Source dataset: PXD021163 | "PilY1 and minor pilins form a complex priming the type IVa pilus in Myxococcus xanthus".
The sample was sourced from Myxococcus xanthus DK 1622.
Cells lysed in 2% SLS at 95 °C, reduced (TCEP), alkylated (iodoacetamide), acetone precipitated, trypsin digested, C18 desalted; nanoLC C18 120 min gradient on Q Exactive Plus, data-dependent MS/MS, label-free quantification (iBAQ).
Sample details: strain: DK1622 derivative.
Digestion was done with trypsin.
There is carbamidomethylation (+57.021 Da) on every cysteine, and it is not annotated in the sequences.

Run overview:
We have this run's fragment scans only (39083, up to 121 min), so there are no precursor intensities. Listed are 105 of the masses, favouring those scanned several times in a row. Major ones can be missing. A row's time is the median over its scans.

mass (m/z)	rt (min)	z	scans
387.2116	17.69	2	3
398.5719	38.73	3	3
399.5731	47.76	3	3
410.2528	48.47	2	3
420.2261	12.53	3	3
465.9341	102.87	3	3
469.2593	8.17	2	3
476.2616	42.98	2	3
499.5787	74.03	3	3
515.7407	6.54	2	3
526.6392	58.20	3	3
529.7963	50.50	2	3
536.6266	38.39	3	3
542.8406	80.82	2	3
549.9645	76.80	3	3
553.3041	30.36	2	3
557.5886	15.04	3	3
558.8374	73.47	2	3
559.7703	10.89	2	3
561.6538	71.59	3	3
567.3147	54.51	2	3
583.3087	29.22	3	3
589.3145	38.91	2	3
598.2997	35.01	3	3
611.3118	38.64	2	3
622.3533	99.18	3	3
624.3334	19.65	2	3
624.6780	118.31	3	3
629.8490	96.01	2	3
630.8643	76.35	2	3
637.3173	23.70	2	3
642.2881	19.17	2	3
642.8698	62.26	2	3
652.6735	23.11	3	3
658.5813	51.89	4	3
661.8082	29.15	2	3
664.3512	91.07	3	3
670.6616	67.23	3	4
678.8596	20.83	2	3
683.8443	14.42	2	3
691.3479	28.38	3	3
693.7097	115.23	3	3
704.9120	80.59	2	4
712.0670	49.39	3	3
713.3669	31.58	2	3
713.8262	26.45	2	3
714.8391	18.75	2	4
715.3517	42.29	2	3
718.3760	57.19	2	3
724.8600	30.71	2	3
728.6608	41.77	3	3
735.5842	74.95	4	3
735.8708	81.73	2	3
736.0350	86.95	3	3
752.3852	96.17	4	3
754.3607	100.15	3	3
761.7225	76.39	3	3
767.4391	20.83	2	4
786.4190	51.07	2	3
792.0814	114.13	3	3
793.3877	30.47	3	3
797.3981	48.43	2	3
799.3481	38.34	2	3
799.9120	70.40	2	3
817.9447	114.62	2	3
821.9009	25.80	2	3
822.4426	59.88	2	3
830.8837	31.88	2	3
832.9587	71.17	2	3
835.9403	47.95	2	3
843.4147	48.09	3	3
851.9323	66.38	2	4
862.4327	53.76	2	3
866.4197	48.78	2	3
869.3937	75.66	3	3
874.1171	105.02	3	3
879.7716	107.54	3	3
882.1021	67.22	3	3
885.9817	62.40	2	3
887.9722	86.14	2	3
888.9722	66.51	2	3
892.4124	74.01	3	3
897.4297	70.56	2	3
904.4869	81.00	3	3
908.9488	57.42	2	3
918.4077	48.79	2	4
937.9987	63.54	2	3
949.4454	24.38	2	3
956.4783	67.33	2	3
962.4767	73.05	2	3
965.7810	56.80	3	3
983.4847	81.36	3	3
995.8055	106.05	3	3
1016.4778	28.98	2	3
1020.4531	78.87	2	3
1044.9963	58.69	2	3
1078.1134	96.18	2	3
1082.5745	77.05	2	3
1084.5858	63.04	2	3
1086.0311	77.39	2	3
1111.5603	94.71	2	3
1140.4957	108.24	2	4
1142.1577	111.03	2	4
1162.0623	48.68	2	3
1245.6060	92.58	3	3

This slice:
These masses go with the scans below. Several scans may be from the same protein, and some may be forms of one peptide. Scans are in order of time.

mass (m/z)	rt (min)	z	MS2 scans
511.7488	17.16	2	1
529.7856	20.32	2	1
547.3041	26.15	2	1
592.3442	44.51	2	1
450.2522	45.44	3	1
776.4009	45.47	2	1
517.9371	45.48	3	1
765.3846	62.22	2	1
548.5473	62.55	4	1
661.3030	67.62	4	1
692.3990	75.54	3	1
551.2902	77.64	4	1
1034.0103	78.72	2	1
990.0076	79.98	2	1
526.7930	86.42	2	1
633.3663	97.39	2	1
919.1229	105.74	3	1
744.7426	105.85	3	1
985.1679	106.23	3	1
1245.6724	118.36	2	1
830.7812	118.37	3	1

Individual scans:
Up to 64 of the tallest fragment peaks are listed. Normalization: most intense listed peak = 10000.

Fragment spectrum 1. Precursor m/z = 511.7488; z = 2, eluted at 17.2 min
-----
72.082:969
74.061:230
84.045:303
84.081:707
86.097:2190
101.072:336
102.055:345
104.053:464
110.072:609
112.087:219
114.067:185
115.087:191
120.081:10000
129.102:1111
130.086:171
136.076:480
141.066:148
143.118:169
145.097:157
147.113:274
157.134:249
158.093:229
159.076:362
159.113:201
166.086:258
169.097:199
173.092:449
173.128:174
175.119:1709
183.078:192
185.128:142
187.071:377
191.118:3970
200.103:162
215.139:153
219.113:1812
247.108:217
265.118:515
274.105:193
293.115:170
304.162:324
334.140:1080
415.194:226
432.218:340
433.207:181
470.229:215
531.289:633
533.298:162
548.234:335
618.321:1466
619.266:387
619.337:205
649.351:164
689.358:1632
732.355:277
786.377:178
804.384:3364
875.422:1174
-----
Annotated peaks:
- 72.082: V immonium
- 84.045: E-18 immonium
- 101.072: Q immonium
- 102.055: E immonium
- 112.087: R-17 immonium
- 120.081: F immonium
- 141.066: internal-AS-18
- 158.093: y1-17
- 159.076: internal-AS
- 175.119: y1
- 187.071: internal-AD
- 191.118: a2
- 219.113: b2
- 274.105: internal-DAS
- 304.162: y2
- 334.140: b3
- 415.194: y3-17
- 432.218: y3
- 531.289: y4
- 618.321: y5
- 689.358: y6
- 786.377: y7-18
- 804.384: y7
- 875.422: y8
Peptide: FADASVQER, 0.99
From: 5'-nucleotidase (MXAN_5140, Q1D229)

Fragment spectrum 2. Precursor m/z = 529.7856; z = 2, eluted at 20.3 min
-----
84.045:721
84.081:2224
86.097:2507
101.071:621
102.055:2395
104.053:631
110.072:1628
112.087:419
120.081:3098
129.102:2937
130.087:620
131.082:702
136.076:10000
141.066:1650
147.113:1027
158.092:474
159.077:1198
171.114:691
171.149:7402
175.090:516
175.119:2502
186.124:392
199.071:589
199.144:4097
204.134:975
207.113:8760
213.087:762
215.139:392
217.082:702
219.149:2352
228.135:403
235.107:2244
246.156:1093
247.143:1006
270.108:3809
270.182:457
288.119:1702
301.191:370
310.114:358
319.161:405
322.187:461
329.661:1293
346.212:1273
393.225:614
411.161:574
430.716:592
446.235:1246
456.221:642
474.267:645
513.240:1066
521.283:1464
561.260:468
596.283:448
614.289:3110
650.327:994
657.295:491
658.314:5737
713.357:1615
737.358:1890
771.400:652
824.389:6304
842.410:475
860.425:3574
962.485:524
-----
Annotated peaks:
- 84.081: K-17 immonium
- 110.072: H immonium
- 120.081: F immonium
- 129.102: y1-18
- 130.087: y1-17
- 147.113: y1
- 171.149: a2
- 186.124: y2-18
- 199.144: b2
- 204.134: y2
- 310.114: internal-GHD
- 319.161: y3
- 346.212: b3
- 411.161: internal-TGHD
- 430.716: y8^2+
- 456.221: y4
- 513.240: y5
- 596.283: y6-18
- 614.289: y6
- 713.357: y7
- 842.410: y8-18
- 860.425: y8
Peptide: VVFVTGHDGK, 0.99
From: Response regulator (MXAN_0462, Q1DF41)
Probable co-eluting peptide: AYSSEQAFR, charge 2, m/z 529.75; its peaks: y1 175.119, b2 235.107, y2 322.187, y3 393.225, y4 521.283, y5 650.327, y6 737.358, y7 824.389

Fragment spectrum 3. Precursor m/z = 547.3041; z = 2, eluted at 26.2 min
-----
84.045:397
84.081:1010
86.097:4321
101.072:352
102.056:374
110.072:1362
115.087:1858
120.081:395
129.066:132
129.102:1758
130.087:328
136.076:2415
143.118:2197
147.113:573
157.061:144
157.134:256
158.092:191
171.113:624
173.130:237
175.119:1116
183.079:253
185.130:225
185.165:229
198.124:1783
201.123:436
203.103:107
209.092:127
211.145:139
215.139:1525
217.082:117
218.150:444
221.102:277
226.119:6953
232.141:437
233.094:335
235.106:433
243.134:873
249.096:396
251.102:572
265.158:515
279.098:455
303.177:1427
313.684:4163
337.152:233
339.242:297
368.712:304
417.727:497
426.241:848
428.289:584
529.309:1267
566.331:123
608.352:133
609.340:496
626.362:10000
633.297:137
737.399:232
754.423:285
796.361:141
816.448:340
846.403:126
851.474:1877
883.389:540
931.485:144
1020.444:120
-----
Annotated peaks:
- 84.045: E-18 immonium
- 86.097: L/I immonium
- 101.072: Q immonium
- 102.056: E immonium
- 158.092: y1-17
- 173.130: internal-VT-28
- 175.119: y1
- 198.124: internal-PQ-28
- 201.123: internal-VT
- 215.139: a2
- 226.119: internal-PQ
- 232.141: y2
- 243.134: b2
- 265.158: y5^2+
- 313.684: y6^2+
- 368.712: y7-18^2+
- 417.727: y8-17^2+
- 426.241: y8^2+
- 529.309: y5
- 608.352: y6-18
- 609.340: y6-17
- 626.362: y6
- 737.399: y7-17
- 754.423: y7
- 851.474: y8
Peptide: LEPQPPVTGR, 0.99
From: FHA domain protein (MXAN_3203, Q1D7G9)

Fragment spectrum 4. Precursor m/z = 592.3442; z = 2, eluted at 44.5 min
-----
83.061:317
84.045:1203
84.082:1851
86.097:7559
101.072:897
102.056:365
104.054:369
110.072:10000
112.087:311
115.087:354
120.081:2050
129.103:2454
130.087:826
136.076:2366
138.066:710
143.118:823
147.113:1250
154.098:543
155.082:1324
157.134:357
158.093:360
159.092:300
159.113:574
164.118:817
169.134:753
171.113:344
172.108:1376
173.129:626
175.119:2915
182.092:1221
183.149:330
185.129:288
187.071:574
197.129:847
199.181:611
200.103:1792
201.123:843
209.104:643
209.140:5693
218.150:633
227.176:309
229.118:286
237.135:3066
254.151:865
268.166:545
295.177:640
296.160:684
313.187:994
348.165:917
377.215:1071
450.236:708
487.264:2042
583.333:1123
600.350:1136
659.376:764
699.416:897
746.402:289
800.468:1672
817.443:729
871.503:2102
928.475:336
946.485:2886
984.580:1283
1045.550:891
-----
Annotated peaks:
- 84.045: Q-17 immonium
- 86.097: L/I immonium
- 101.072: a1
- 112.087: R-17 immonium
- 158.093: y1-17
- 172.108: a2
- 175.119: y1
- 182.092: b2-18
- 200.103: b2
- 295.177: b3-18
- 296.160: b3-17
- 313.187: b3
- 487.264: y5
- 583.333: parent-18^2+
- 600.350: y6
- 699.416: y7
- 800.468: y8
- 871.503: y9
- 984.580: y10
Peptide: QALATVIPSGAR, 0.99
From: 5'-nucleotidase (MXAN_5140, Q1D229)

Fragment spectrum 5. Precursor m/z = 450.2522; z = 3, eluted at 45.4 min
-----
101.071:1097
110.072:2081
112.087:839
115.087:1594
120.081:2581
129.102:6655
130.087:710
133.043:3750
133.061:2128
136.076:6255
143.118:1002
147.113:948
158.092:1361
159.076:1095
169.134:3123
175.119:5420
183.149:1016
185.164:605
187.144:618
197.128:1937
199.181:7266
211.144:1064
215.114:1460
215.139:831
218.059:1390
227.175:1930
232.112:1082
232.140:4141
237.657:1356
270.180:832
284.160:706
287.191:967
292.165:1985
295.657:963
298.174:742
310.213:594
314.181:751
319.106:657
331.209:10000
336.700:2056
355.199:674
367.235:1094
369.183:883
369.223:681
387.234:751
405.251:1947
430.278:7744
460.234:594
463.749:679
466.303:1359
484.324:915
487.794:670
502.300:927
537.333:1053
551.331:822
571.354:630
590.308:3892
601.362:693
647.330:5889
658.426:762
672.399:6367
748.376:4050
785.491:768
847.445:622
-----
Annotated peaks:
- 112.087: R-17 immonium
- 133.043: C(cam) immonium
- 136.076: Y immonium
- 158.092: y1-17
- 159.076: internal-TG
- 169.134: internal-PV-28
- 175.119: y1
- 183.149: internal-LP-28
- 197.128: internal-PV
- 211.144: internal-LP
- 215.114: y2-17
- 218.059: internal-GC
- 232.140: y2
- 292.165: b2
- 295.657: y5^2+
- 298.174: internal-PVT
- 310.213: internal-LPV
- 314.181: y3-17
- 319.106: internal-TGC
- 331.209: y3
- 355.199: internal-PVTG
- 405.251: b3
- 430.278: y4
- 460.234: b8^2+
- 463.749: y9-18^2+
- 502.300: b4
- 590.308: y5
- 647.330: y6
- 748.376: y7
- 847.445: y8
Peptide: YKLPVTGCVVGR, 0.98
From: FHA domain protein (MXAN_3203, Q1D7G9)
Probable co-eluting peptide: ILTSPLVR, charge 2, m/z 449.79; its peaks: b2 227.175, y4 484.324, y5 571.354, y6 672.399, y7 785.491

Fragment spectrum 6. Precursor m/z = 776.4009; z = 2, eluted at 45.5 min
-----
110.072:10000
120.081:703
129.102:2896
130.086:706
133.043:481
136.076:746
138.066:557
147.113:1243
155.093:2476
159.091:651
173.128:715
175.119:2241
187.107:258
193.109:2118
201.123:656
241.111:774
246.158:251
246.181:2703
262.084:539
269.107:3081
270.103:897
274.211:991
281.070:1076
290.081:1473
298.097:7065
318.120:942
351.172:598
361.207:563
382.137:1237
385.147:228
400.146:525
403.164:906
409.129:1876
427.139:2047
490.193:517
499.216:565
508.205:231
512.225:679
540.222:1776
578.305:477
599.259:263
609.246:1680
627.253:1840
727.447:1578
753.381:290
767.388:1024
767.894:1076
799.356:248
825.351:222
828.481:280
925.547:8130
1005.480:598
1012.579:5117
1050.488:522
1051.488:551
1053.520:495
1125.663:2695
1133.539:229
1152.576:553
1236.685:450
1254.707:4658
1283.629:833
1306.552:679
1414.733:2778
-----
Annotated peaks:
- 110.072: H immonium
- 133.043: C(cam) immonium
- 173.128: internal-LS-28
- 175.119: y1
- 201.123: internal-LS
- 262.084: internal-CE-28
- 270.103: a2
- 290.081: internal-CE
- 298.097: b2
- 403.164: internal-CEL
- 409.129: b3-18
- 427.139: b3
- 490.193: internal-CELS
- 512.225: a4
- 540.222: b4
- 599.259: a5
- 609.246: b5-18
- 627.253: b5
- 727.447: y7
- 767.388: parent-18^2+
- 767.894: parent-17^2+
- 825.351: b7
- 925.547: y9
- 1012.579: y10
- 1125.663: y11
- 1236.685: y12-18
- 1254.707: y12
- 1414.733: y13
Peptide: HCELSPTPTGALLR, 0.99
From: FHA domain protein (MXAN_3203, Q1D7G9)

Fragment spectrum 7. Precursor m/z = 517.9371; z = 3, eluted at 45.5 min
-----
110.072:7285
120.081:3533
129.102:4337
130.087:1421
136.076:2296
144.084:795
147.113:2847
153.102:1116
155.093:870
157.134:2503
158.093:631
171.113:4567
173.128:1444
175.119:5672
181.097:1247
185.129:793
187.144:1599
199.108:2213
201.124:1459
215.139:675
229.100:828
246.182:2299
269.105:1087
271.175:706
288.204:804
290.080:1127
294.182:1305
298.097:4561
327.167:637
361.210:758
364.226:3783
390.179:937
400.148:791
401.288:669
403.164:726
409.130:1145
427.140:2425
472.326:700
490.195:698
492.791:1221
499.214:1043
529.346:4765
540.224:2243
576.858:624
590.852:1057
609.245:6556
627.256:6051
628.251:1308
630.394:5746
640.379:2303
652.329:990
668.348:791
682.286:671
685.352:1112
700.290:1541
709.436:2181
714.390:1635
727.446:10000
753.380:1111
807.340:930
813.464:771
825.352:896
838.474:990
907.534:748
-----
The same neutral mass as scan 6, at another charge and at about the same time. The peaks in common include scan 6's b2, b3, b4, b5, b7, y1 and y7.
Annotated peaks:
- 110.072: H immonium
- 157.134: internal-AL-28
- 158.093: y1-17
- 171.113: internal-PT-28
- 173.128: internal-LS-28
- 175.119: y1
- 181.097: internal-PT-18
- 185.129: internal-AL
- 199.108: internal-PT
- 201.124: internal-LS
- 271.175: y2-17
- 288.204: y2
- 290.080: internal-CE
- 298.097: b2
- 327.167: internal-PTGA
- 364.226: y7^2+
- 401.288: y3
- 403.164: internal-CEL
- 409.130: b3-18
- 427.140: b3
- 472.326: y4
- 490.195: internal-CELS
- 529.346: y5
- 540.224: b4
- 609.245: b5-18
- 627.256: b5
- 630.394: y6
- 709.436: y7-18
- 727.446: y7
- 807.340: b7-18
- 825.352: b7
- 907.534: y9-18
Peptide: HCELSPTPTGALLR, 0.99
From: FHA domain protein (MXAN_3203, Q1D7G9)

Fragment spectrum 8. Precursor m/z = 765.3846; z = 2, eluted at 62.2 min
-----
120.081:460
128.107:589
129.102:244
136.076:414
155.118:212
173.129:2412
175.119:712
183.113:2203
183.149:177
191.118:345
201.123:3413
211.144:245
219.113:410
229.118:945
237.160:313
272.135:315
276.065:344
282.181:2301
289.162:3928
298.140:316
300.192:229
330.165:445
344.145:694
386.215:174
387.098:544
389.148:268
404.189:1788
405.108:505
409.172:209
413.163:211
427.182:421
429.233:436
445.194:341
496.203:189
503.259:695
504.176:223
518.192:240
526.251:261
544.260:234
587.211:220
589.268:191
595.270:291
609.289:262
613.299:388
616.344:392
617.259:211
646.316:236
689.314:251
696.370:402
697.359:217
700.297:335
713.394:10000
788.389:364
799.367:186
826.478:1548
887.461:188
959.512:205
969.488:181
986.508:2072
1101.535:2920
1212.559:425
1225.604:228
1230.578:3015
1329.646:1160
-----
Annotated peaks:
- 173.129: a2
- 175.119: y1
- 183.113: b2-18
- 183.149: internal-LP-28
- 201.123: b2
- 211.144: internal-LP
- 229.118: internal-VE
- 272.135: y2-17
- 276.065: internal-DC
- 282.181: b3-18
- 289.162: y2
- 300.192: b3
- 330.165: internal-TVE
- 344.145: internal-VED
- 387.098: internal-EDC-18
- 389.148: internal-DCL
- 404.189: y3
- 405.108: internal-EDC
- 429.233: b4
- 445.194: internal-TVED
- 503.259: y4
- 504.176: internal-VEDC
- 518.192: internal-EDCL
- 526.251: b5-18
- 544.260: b5
- 616.344: y5
- 696.370: y6-17
- 713.394: y6
- 799.367: b7-18
- 826.478: y7
- 969.488: y8-17
- 986.508: y8
- 1101.535: y9
- 1212.559: y10-18
- 1230.578: y10
- 1329.646: y11
Peptide: VTVEDCLPLVDNR, 0.99
From: DNA-directed RNA polymerase subunit omega (rpoZ, Q1D2S6)
Probable co-eluting peptide: RPLMGAVAGEGADLAVVTSDNPR, charge 3, m/z 766.06; its peaks: y3 386.215, y7 788.389, y8 887.461, b13 1225.604

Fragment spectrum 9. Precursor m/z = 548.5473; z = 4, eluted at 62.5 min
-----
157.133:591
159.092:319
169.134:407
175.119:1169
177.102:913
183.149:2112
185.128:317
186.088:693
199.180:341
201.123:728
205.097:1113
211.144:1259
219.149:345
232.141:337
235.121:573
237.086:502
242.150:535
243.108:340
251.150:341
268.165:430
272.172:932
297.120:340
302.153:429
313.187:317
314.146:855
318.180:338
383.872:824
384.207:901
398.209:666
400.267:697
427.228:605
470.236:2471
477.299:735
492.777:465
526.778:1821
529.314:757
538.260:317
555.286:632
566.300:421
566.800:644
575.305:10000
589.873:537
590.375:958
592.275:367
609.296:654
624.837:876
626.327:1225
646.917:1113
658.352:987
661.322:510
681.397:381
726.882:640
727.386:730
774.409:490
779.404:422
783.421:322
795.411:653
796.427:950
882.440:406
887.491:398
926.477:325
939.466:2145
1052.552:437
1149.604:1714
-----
Annotated peaks:
- 157.133: internal-AL-28
- 175.119: y1
- 177.102: internal-GF-28
- 183.149: internal-PL-28
- 185.128: internal-AL
- 186.088: b2
- 205.097: internal-GF
- 211.144: internal-PL
- 242.150: internal-QL
- 243.108: internal-NQ
- 268.165: internal-PLG
- 272.172: y2
- 297.120: b3-17
- 313.187: internal-LQA
- 314.146: b3
- 318.180: internal-LGF
- 383.872: y10^3+
- 384.207: y10^3+ iso1
- 398.209: y6^2+
- 400.267: y3
- 427.228: b4
- 470.236: y8^2+
- 526.778: y9^2+
- 529.314: y4
- 538.260: b5-17
- 555.286: b5
- 566.300: y10-18^2+
- 575.305: y10^2+
- 609.296: b6-17
- 624.837: y11^2+
- 626.327: b6
- 658.352: y5
- 726.882: y13^2+
- 727.386: y13^2+ iso1
- 779.404: b8-17
- 783.421: y14^2+
- 795.411: y6
- 796.427: b8
- 882.440: y7
- 926.477: b9-17
- 939.466: y8
- 1052.552: y9
- 1149.604: y10
Peptide: ANQLQALGFVPLGSHEEKPR, 0.99
From: Uncharacterized protein (MXAN_5884, Q1D002)

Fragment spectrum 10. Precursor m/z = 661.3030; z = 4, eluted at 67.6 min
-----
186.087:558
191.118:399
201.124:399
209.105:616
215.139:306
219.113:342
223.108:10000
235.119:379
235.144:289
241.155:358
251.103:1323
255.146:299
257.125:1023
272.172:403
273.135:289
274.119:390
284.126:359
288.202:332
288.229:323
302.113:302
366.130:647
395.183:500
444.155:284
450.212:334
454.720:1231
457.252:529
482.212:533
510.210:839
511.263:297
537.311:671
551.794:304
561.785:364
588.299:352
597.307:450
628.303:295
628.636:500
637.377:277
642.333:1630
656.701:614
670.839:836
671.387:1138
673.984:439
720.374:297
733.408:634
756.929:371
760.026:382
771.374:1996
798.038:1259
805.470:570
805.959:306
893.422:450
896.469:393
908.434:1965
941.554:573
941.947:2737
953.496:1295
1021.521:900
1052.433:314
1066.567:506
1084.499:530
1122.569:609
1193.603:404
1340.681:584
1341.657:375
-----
Annotated peaks:
- 186.087: internal-GQ
- 191.118: internal-FA-28
- 209.105: internal-AH
- 215.139: internal-TL
- 219.113: internal-FA
- 223.108: a2
- 235.119: internal-HP
- 251.103: b2
- 255.146: y2-17
- 272.172: y2
- 274.119: internal-DW-28
- 284.126: internal-PGE
- 302.113: internal-DW
- 366.130: b3
- 395.183: internal-WAH
- 444.155: internal-PGEC
- 454.720: y9^2+
- 457.252: y5
- 510.210: internal-DWAH
- 511.263: y10^2+
- 561.785: y11^2+
- 588.299: y12-18^2+
- 597.307: y12^2+
- 628.303: y18^3+
- 628.636: y18^3+ iso1
- 642.333: y7
- 670.839: y13^2+
- 673.984: y19^3+
- 720.374: y14^2+
- 771.374: y8
- 798.038: y22^3+
- 893.422: y17^2+
- 908.434: y9
- 941.947: y18^2+
- 1021.521: y10
- 1122.569: y11
- 1193.603: y12
- 1340.681: y13
Peptide: SYDWAHPGECVFATLHEGQGGAPR, 0.99
From: Uncharacterized protein (MXAN_5884, Q1D002)

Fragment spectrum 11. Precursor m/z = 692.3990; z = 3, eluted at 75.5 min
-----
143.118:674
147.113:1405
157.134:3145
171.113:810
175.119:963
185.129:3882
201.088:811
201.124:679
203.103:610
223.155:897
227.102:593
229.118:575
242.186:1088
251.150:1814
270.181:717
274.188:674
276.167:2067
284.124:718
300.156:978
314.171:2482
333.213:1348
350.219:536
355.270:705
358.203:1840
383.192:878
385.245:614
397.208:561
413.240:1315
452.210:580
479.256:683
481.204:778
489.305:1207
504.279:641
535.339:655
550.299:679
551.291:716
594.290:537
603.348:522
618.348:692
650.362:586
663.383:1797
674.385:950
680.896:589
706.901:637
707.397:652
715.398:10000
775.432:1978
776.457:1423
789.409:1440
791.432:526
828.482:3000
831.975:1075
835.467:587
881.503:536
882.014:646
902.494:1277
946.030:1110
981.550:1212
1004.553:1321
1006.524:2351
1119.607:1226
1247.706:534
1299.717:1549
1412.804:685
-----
Annotated peaks: none
Peptide: no confident match

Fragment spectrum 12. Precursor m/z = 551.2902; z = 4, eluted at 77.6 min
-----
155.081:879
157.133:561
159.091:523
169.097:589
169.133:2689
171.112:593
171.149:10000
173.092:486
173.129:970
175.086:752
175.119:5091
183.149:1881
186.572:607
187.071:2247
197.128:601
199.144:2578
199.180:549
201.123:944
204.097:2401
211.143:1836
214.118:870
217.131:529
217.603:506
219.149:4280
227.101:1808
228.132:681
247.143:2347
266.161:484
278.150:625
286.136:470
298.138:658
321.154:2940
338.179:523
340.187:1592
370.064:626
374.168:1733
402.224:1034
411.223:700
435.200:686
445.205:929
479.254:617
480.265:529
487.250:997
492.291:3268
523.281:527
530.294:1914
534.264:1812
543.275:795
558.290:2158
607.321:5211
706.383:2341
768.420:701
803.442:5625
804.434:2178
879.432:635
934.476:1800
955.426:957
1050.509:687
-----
Annotated peaks:
- 169.133: internal-PV-28
- 171.112: internal-AV
- 171.149: a2
- 173.129: internal-VT-28
- 175.119: y1
- 187.071: internal-DA
- 197.128: internal-PV
- 199.144: b2
- 201.123: internal-VT
- 219.149: internal-VF-28
- 247.143: internal-VF
- 402.224: y7^2+
- 492.291: y4
- 607.321: y5
- 706.383: y6
- 803.442: y7
- 879.432: y16^2+
- 934.476: y8
Peptide: VVFVTGHDGKIDMPVDAVFR, 0.90
From: Response regulator (MXAN_0462, Q1DF41)

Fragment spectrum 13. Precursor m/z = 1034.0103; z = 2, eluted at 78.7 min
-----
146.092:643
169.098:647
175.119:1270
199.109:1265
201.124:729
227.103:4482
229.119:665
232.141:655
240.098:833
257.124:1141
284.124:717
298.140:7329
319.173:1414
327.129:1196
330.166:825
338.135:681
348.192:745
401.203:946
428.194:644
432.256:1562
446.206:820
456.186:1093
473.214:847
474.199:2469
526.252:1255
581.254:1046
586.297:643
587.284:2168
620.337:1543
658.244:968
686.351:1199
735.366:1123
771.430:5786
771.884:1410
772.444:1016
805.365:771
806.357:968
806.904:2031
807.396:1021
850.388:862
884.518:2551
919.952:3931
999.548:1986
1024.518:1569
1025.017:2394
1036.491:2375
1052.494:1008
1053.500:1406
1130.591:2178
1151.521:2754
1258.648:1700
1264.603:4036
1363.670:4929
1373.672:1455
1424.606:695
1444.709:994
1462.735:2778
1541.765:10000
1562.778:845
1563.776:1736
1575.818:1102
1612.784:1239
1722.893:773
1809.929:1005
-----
Annotated peaks:
- 175.119: y1
- 201.124: a2
- 229.119: b2
- 232.141: y2
- 284.124: internal-PAD
- 298.140: internal-PEA
- 319.173: y3
- 330.166: internal-ELS
- 432.256: y4
- 526.252: b5
- 581.254: internal-PEAPAD
- 771.430: y7
- 806.904: y15^2+
- 884.518: y8
- 919.952: y17^2+
- 999.548: y9
- 1130.591: y10
- 1258.648: y11
- 1373.672: y12
- 1444.709: y13
- 1541.765: y14
Peptide: VEPEAPADQMDLPLELSGR, 0.99
From: Uncharacterized protein (MXAN_5884, Q1D002)

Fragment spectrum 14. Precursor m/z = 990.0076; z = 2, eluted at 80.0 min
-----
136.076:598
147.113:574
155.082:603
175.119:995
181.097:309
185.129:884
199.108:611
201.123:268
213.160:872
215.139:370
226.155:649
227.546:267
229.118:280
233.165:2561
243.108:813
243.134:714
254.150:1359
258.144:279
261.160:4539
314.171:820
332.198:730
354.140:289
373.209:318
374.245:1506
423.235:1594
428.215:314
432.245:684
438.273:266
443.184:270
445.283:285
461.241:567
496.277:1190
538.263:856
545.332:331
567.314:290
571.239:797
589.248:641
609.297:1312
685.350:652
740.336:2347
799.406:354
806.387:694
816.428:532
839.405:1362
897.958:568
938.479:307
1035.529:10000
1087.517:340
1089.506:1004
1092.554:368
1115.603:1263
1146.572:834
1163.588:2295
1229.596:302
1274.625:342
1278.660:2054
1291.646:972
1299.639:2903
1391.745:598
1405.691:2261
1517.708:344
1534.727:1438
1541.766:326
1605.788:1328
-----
Annotated peaks:
- 175.119: y1
- 185.129: internal-IA
- 233.165: a2
- 243.108: internal-NQ
- 261.160: b2
- 314.171: internal-IAE
- 332.198: internal-FIA
- 374.245: b3
- 423.235: y3
- 428.215: internal-IAEN
- 445.283: b4
- 461.241: internal-FIAE
- 538.263: y4
- 609.297: y5
- 740.336: y6
- 799.406: b7-17
- 816.428: b7
- 839.405: y7
- 938.479: y8
- 1035.529: y9
- 1146.572: y10-17
- 1163.588: y10
- 1274.625: y11-17
- 1291.646: y11
- 1405.691: y12
- 1517.708: y13-17
- 1534.727: y13
- 1605.788: y14
Peptide: LFIAENQQPVVMADTFR, 0.99
From: DUF2169 domain-containing protein (MXAN_2096, Q1DAJ9)

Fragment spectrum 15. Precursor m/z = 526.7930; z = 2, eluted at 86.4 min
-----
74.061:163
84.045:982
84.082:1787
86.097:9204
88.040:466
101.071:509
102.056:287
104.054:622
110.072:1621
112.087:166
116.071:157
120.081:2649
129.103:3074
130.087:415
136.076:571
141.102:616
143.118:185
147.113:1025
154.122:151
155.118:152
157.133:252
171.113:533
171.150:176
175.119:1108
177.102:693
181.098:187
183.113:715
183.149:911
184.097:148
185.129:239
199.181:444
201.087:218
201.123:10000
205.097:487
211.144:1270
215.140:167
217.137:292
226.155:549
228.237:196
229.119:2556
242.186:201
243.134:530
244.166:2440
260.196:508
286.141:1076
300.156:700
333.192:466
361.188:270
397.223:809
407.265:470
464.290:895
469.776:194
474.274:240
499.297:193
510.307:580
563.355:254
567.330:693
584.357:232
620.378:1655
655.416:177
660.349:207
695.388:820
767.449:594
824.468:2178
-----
Annotated peaks:
- 84.082: K-17 immonium
- 86.097: L/I immonium
- 88.040: a1
- 120.081: F immonium
- 129.103: y1-18
- 130.087: y1-17
- 143.118: internal-LG-28
- 147.113: y1
- 171.113: internal-LG
- 177.102: internal-GF-28
- 201.123: a2
- 205.097: internal-GF
- 229.119: b2
- 242.186: y2-18
- 260.196: y2
- 286.141: b3
- 361.188: internal-GFGV
- 407.265: y3
- 464.290: y4
- 563.355: y5
- 620.378: y6
- 767.449: y7
- 824.468: y8
Peptide: DLGFGVGFLK, 0.99
From: 5'-nucleotidase (MXAN_5140, Q1D229)

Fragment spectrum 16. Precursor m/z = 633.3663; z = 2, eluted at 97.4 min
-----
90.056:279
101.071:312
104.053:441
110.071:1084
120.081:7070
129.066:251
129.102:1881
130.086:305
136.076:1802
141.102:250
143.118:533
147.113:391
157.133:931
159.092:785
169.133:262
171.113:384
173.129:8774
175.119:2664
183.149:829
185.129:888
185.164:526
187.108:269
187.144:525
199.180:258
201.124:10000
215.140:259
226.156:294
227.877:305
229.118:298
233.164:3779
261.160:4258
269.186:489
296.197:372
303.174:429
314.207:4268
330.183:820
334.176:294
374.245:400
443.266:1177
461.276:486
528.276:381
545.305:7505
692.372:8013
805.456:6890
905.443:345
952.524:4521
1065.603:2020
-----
Annotated peaks:
- 120.081: F immonium
- 173.129: a2
- 175.119: y1
- 187.108: internal-SV
- 201.124: b2
- 233.164: internal-LF-28
- 261.160: internal-LF
- 296.197: b3-18
- 314.207: b3
- 374.245: internal-ILF
- 443.266: b4-18
- 461.276: b4
- 528.276: y5-17
- 545.305: y5
- 692.372: y6
- 805.456: y7
- 952.524: y8
- 1065.603: y9
Peptide: SILFLFPSSVR, 0.99
From: Uncharacterized protein (MXAN_5884, Q1D002)

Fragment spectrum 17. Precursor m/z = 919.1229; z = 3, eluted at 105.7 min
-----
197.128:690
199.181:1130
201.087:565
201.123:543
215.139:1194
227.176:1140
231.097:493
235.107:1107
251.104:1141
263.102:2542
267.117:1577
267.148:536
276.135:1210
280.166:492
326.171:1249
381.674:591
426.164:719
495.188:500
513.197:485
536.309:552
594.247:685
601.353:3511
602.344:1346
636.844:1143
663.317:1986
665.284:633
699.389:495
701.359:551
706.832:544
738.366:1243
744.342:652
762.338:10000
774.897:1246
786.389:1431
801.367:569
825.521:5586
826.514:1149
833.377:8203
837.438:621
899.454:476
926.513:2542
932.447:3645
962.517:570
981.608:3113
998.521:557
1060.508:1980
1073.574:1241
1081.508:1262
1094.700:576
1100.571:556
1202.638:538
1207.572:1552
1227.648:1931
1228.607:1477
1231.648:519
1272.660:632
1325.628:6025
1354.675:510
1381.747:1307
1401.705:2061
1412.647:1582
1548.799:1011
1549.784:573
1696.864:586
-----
Annotated peaks:
- 201.087: internal-AE
- 276.135: internal-FQ
- 326.171: internal-PLD
- 381.674: y7^2+
- 594.247: y5
- 601.353: b5
- 636.844: b11^2+
- 665.284: y6
- 701.359: b12^2+
- 762.338: y7
- 774.897: b13^2+
- 833.377: y8
- 926.513: b8
- 932.447: y9
- 1060.508: y10
- 1073.574: b9
- 1207.572: y11
- 1272.660: b11
- 1401.705: b12
- 1548.799: b13
Peptide: RAPYLPLDFQAEFFQVAPAGMCAR, 0.99
From: DUF2169 domain-containing protein (MXAN_2096, Q1DAJ9)
Probable co-eluting peptide: FDYSPFDEVSDFLEK, charge 2, m/z 919.41; its peaks: b2 263.102, b3 426.164, b4 513.197, y4 536.309, y6 738.366, y7 837.438, y9 1081.508, y11 1325.628

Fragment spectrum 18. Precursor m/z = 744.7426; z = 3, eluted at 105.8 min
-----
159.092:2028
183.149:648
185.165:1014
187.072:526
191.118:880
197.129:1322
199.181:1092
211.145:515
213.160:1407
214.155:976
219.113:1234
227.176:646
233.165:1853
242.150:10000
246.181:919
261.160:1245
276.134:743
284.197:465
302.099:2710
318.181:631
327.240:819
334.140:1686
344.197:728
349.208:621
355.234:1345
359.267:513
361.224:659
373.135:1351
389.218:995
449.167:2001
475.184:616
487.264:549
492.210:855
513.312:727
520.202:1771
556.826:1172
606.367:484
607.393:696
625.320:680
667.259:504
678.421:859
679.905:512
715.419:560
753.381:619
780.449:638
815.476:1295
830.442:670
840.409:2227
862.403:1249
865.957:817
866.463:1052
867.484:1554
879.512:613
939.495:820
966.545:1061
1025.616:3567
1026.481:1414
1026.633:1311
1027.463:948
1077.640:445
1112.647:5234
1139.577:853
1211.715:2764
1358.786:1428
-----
Annotated peaks:
- 183.149: internal-PL-28
- 185.165: internal-LV-28
- 187.072: internal-AD
- 191.118: internal-FA-28
- 199.181: internal-IL-28
- 211.145: internal-PL
- 213.160: internal-LV
- 214.155: a3
- 219.113: internal-FA
- 227.176: internal-IL
- 233.165: internal-LF-28
- 242.150: b3
- 246.181: y2
- 261.160: internal-LF
- 302.099: internal-ADD
- 318.181: internal-AFV
- 327.240: a4
- 334.140: internal-FAD
- 355.234: b4
- 359.267: y3
- 373.135: internal-ADDA
- 449.167: internal-FADD
- 513.312: y9^2+
- 556.826: y10^2+
- 606.367: y11^2+
- 678.421: y6
- 715.419: y13^2+
- 815.476: y7
- 830.442: y15^2+
- 865.957: y16^2+
- 866.463: y16^2+ iso1
- 939.495: y17^2+
- 1025.616: y9
- 1112.647: y10
- 1211.715: y11
- 1358.786: y12
Peptide: GAILFADDAFVSPLHATFLVK, 0.99
From: FHA domain protein (MXAN_3203, Q1D7G9)

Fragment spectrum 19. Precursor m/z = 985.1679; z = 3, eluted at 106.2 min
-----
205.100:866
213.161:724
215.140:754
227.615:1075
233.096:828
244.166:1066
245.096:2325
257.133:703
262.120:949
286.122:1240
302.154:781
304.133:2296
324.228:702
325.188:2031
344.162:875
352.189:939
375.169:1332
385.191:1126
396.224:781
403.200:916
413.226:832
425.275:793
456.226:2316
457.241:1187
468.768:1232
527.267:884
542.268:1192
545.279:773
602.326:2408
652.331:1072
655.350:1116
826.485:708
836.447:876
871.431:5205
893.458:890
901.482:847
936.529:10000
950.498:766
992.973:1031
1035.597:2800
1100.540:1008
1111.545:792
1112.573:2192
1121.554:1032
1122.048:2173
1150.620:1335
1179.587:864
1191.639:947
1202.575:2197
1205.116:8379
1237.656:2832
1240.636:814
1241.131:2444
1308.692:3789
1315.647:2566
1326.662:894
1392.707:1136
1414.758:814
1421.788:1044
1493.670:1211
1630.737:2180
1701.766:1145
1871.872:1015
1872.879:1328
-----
Annotated peaks:
- 286.122: internal-MTA-18
- 302.154: b3
- 304.133: internal-MTA
- 324.228: internal-PLL
- 375.169: internal-MTAA
- 385.191: b4-18
- 403.200: b4
- 425.275: internal-PLLT
- 456.226: b5-18
- 527.267: b6-18
- 545.279: b6
- 602.326: y6
- 871.431: y9
- 992.973: y19^2+
- 1205.116: y23^2+
- 1240.636: y24^2+
- 1241.131: b24^2+
- 1315.647: y13-18
- 1326.662: y26^2+
- 1493.670: y14
- 1630.737: y15
- 1701.766: y16
- 1871.872: y18
- 1872.879: y18 iso1
Peptide: AVMTAAPLLTIGLAHCDLSFPGDEGLAGR, 0.90
From: FHA domain protein (MXAN_3203, Q1D7G9)

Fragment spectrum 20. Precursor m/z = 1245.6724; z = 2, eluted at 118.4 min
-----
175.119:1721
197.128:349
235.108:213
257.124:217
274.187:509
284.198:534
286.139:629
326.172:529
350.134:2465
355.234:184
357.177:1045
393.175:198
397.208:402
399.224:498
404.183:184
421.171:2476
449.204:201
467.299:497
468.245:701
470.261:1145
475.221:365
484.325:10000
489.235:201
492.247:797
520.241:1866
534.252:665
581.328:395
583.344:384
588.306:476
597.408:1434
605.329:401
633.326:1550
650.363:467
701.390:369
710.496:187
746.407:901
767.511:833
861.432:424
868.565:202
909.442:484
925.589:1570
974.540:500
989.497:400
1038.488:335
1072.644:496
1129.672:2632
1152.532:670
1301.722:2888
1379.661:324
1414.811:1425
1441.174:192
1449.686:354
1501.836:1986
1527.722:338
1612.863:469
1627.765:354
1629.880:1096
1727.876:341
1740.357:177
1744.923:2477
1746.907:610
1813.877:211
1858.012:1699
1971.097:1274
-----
Annotated peaks:
- 175.119: y1
- 235.108: b2
- 274.187: y2
- 284.198: internal-AVL
- 286.139: internal-DAV
- 350.134: b3
- 357.177: internal-LDQ
- 393.175: a4
- 399.224: internal-DAVL
- 421.171: b4
- 449.204: internal-YDAV
- 467.299: y4-17
- 470.261: internal-LLDQ
- 484.325: y4
- 492.247: a5
- 520.241: b5
- 597.408: y5
- 605.329: a6
- 633.326: b6
- 710.496: y6
- 746.407: b7
- 767.511: y7
- 861.432: b8
- 868.565: y8
- 925.589: y9
- 989.497: b9
- 1072.644: y10
- 1129.672: y11
- 1301.722: y13
- 1414.811: y14
- 1501.836: y15
- 1612.863: y16-17
- 1629.880: y16
- 1727.876: y17-17
- 1744.923: y17
- 1858.012: y18
- 1971.097: y19
Peptide: AYDAVLLDQSLGDGFGTGLIPLVR, 0.99
From: Response regulator (MXAN_0462, Q1DF41)

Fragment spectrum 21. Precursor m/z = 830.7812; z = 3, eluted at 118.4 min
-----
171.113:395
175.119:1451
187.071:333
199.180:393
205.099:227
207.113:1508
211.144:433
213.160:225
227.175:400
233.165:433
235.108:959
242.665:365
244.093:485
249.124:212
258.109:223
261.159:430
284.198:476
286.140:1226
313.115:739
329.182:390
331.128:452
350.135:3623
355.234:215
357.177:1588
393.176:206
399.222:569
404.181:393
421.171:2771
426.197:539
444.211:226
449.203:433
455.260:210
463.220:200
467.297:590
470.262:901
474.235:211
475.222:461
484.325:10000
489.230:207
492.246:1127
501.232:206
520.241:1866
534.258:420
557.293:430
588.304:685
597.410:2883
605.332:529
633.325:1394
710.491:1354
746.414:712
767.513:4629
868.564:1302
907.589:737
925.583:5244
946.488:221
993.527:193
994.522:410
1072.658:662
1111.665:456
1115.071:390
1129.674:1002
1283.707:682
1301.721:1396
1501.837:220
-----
The same neutral mass as scan 20, at another charge and at about the same time. The peaks in common include scan 20's y6, y7, y8, y9, y10, y11, y13 and y15.
Annotated peaks:
- 171.113: internal-AV
- 175.119: y1
- 187.071: internal-DA
- 199.180: internal-LL-28
- 205.099: internal-GF
- 207.113: a2
- 211.144: internal-IP
- 213.160: internal-VL
- 227.175: internal-LL
- 235.108: b2
- 242.665: y4^2+
- 244.093: internal-DQ
- 284.198: internal-AVL
- 286.140: internal-DAV
- 313.115: internal-DQS-18
- 329.182: internal-QSL
- 331.128: internal-DQS
- 350.135: b3
- 357.177: internal-LDQ
- 393.176: a4
- 399.222: internal-DAVL
- 421.171: b4
- 444.211: internal-LDQS
- 449.203: internal-YDAV
- 467.297: y4-17
- 470.262: internal-LLDQ
- 484.325: y4
- 492.246: a5
- 520.241: b5
- 597.410: y5
- 605.332: a6
- 633.325: b6
- 710.491: y6
- 746.414: b7
- 767.513: y7
- 868.564: y8
- 925.583: y9
- 1072.658: y10
- 1111.665: y11-18
- 1129.674: y11
- 1283.707: y13-18
- 1301.721: y13
- 1501.837: y15
Peptide: AYDAVLLDQSLGDGFGTGLIPLVR, 0.99
From: Response regulator (MXAN_0462, Q1DF41)

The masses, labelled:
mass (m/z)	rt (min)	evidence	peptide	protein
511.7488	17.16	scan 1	FADASVQER	5'-nucleotidase (Q1D229)
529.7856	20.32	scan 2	VVFVTGHDGK	Response regulator (Q1DF41)
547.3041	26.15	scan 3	LEPQPPVTGR	FHA domain protein (Q1D7G9)
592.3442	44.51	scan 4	QALATVIPSGAR	5'-nucleotidase (Q1D229)
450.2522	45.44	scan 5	YKLPVTGCVVGR	FHA domain protein (Q1D7G9)
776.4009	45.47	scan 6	HCELSPTPTGALLR	FHA domain protein (Q1D7G9)
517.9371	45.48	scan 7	HCELSPTPTGALLR	FHA domain protein (Q1D7G9)
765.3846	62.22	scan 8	VTVEDCLPLVDNR	rpoZ
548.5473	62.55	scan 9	ANQLQALGFVPLGSHEEKPR	Uncharacterized protein (Q1D002)
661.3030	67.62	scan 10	SYDWAHPGECVFATLHEGQGGAPR	Uncharacterized protein (Q1D002)
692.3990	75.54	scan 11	unknown	-
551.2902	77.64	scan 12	VVFVTGHDGKIDMPVDAVFR	Response regulator (Q1DF41)
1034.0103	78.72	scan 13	VEPEAPADQMDLPLELSGR	Uncharacterized protein (Q1D002)
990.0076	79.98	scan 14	LFIAENQQPVVMADTFR	DUF2169 domain-containing protein (Q1DAJ9)
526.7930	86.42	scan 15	DLGFGVGFLK	5'-nucleotidase (Q1D229)
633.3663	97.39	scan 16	SILFLFPSSVR	Uncharacterized protein (Q1D002)
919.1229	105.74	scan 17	RAPYLPLDFQAEFFQVAPAGMCAR	DUF2169 domain-containing protein (Q1DAJ9)
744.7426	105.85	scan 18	GAILFADDAFVSPLHATFLVK	FHA domain protein (Q1D7G9)
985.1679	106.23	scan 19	AVMTAAPLLTIGLAHCDLSFPGDEGLAGR	FHA domain protein (Q1D7G9)
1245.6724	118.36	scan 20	AYDAVLLDQSLGDGFGTGLIPLVR	Response regulator (Q1DF41)
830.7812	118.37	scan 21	AYDAVLLDQSLGDGFGTGLIPLVR	Response regulator (Q1DF41)

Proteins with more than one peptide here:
- Scans 1, 4 and 15: 3 peptides of 5'-nucleotidase (MXAN_5140, Q1D229). These scans cover residues 47-56, 184-195 and 212-220 of its 312 residues.
- Scans 2, 12, 20 and 21: 3 peptides of Response regulator (MXAN_0462, Q1DF41). These scans cover residues 54-77 and 85-104 of its 127 residues.
- Scans 3, 5, 6, 7, 18 and 19: 5 peptides of FHA domain protein (MXAN_3203, Q1D7G9). These scans cover residues 191-202, 205-225, 269-278 and 307-349 of its 388 residues.
- Scans 9, 10, 13 and 16: 4 peptides of Uncharacterized protein (MXAN_5884, Q1D002). These scans cover residues 39-88 and 95-118 of its 226 residues.
- Scans 14 and 17: 2 peptides of DUF2169 domain-containing protein (MXAN_2096, Q1DAJ9). These scans cover residues 41-57 and 228-251 of its 341 residues.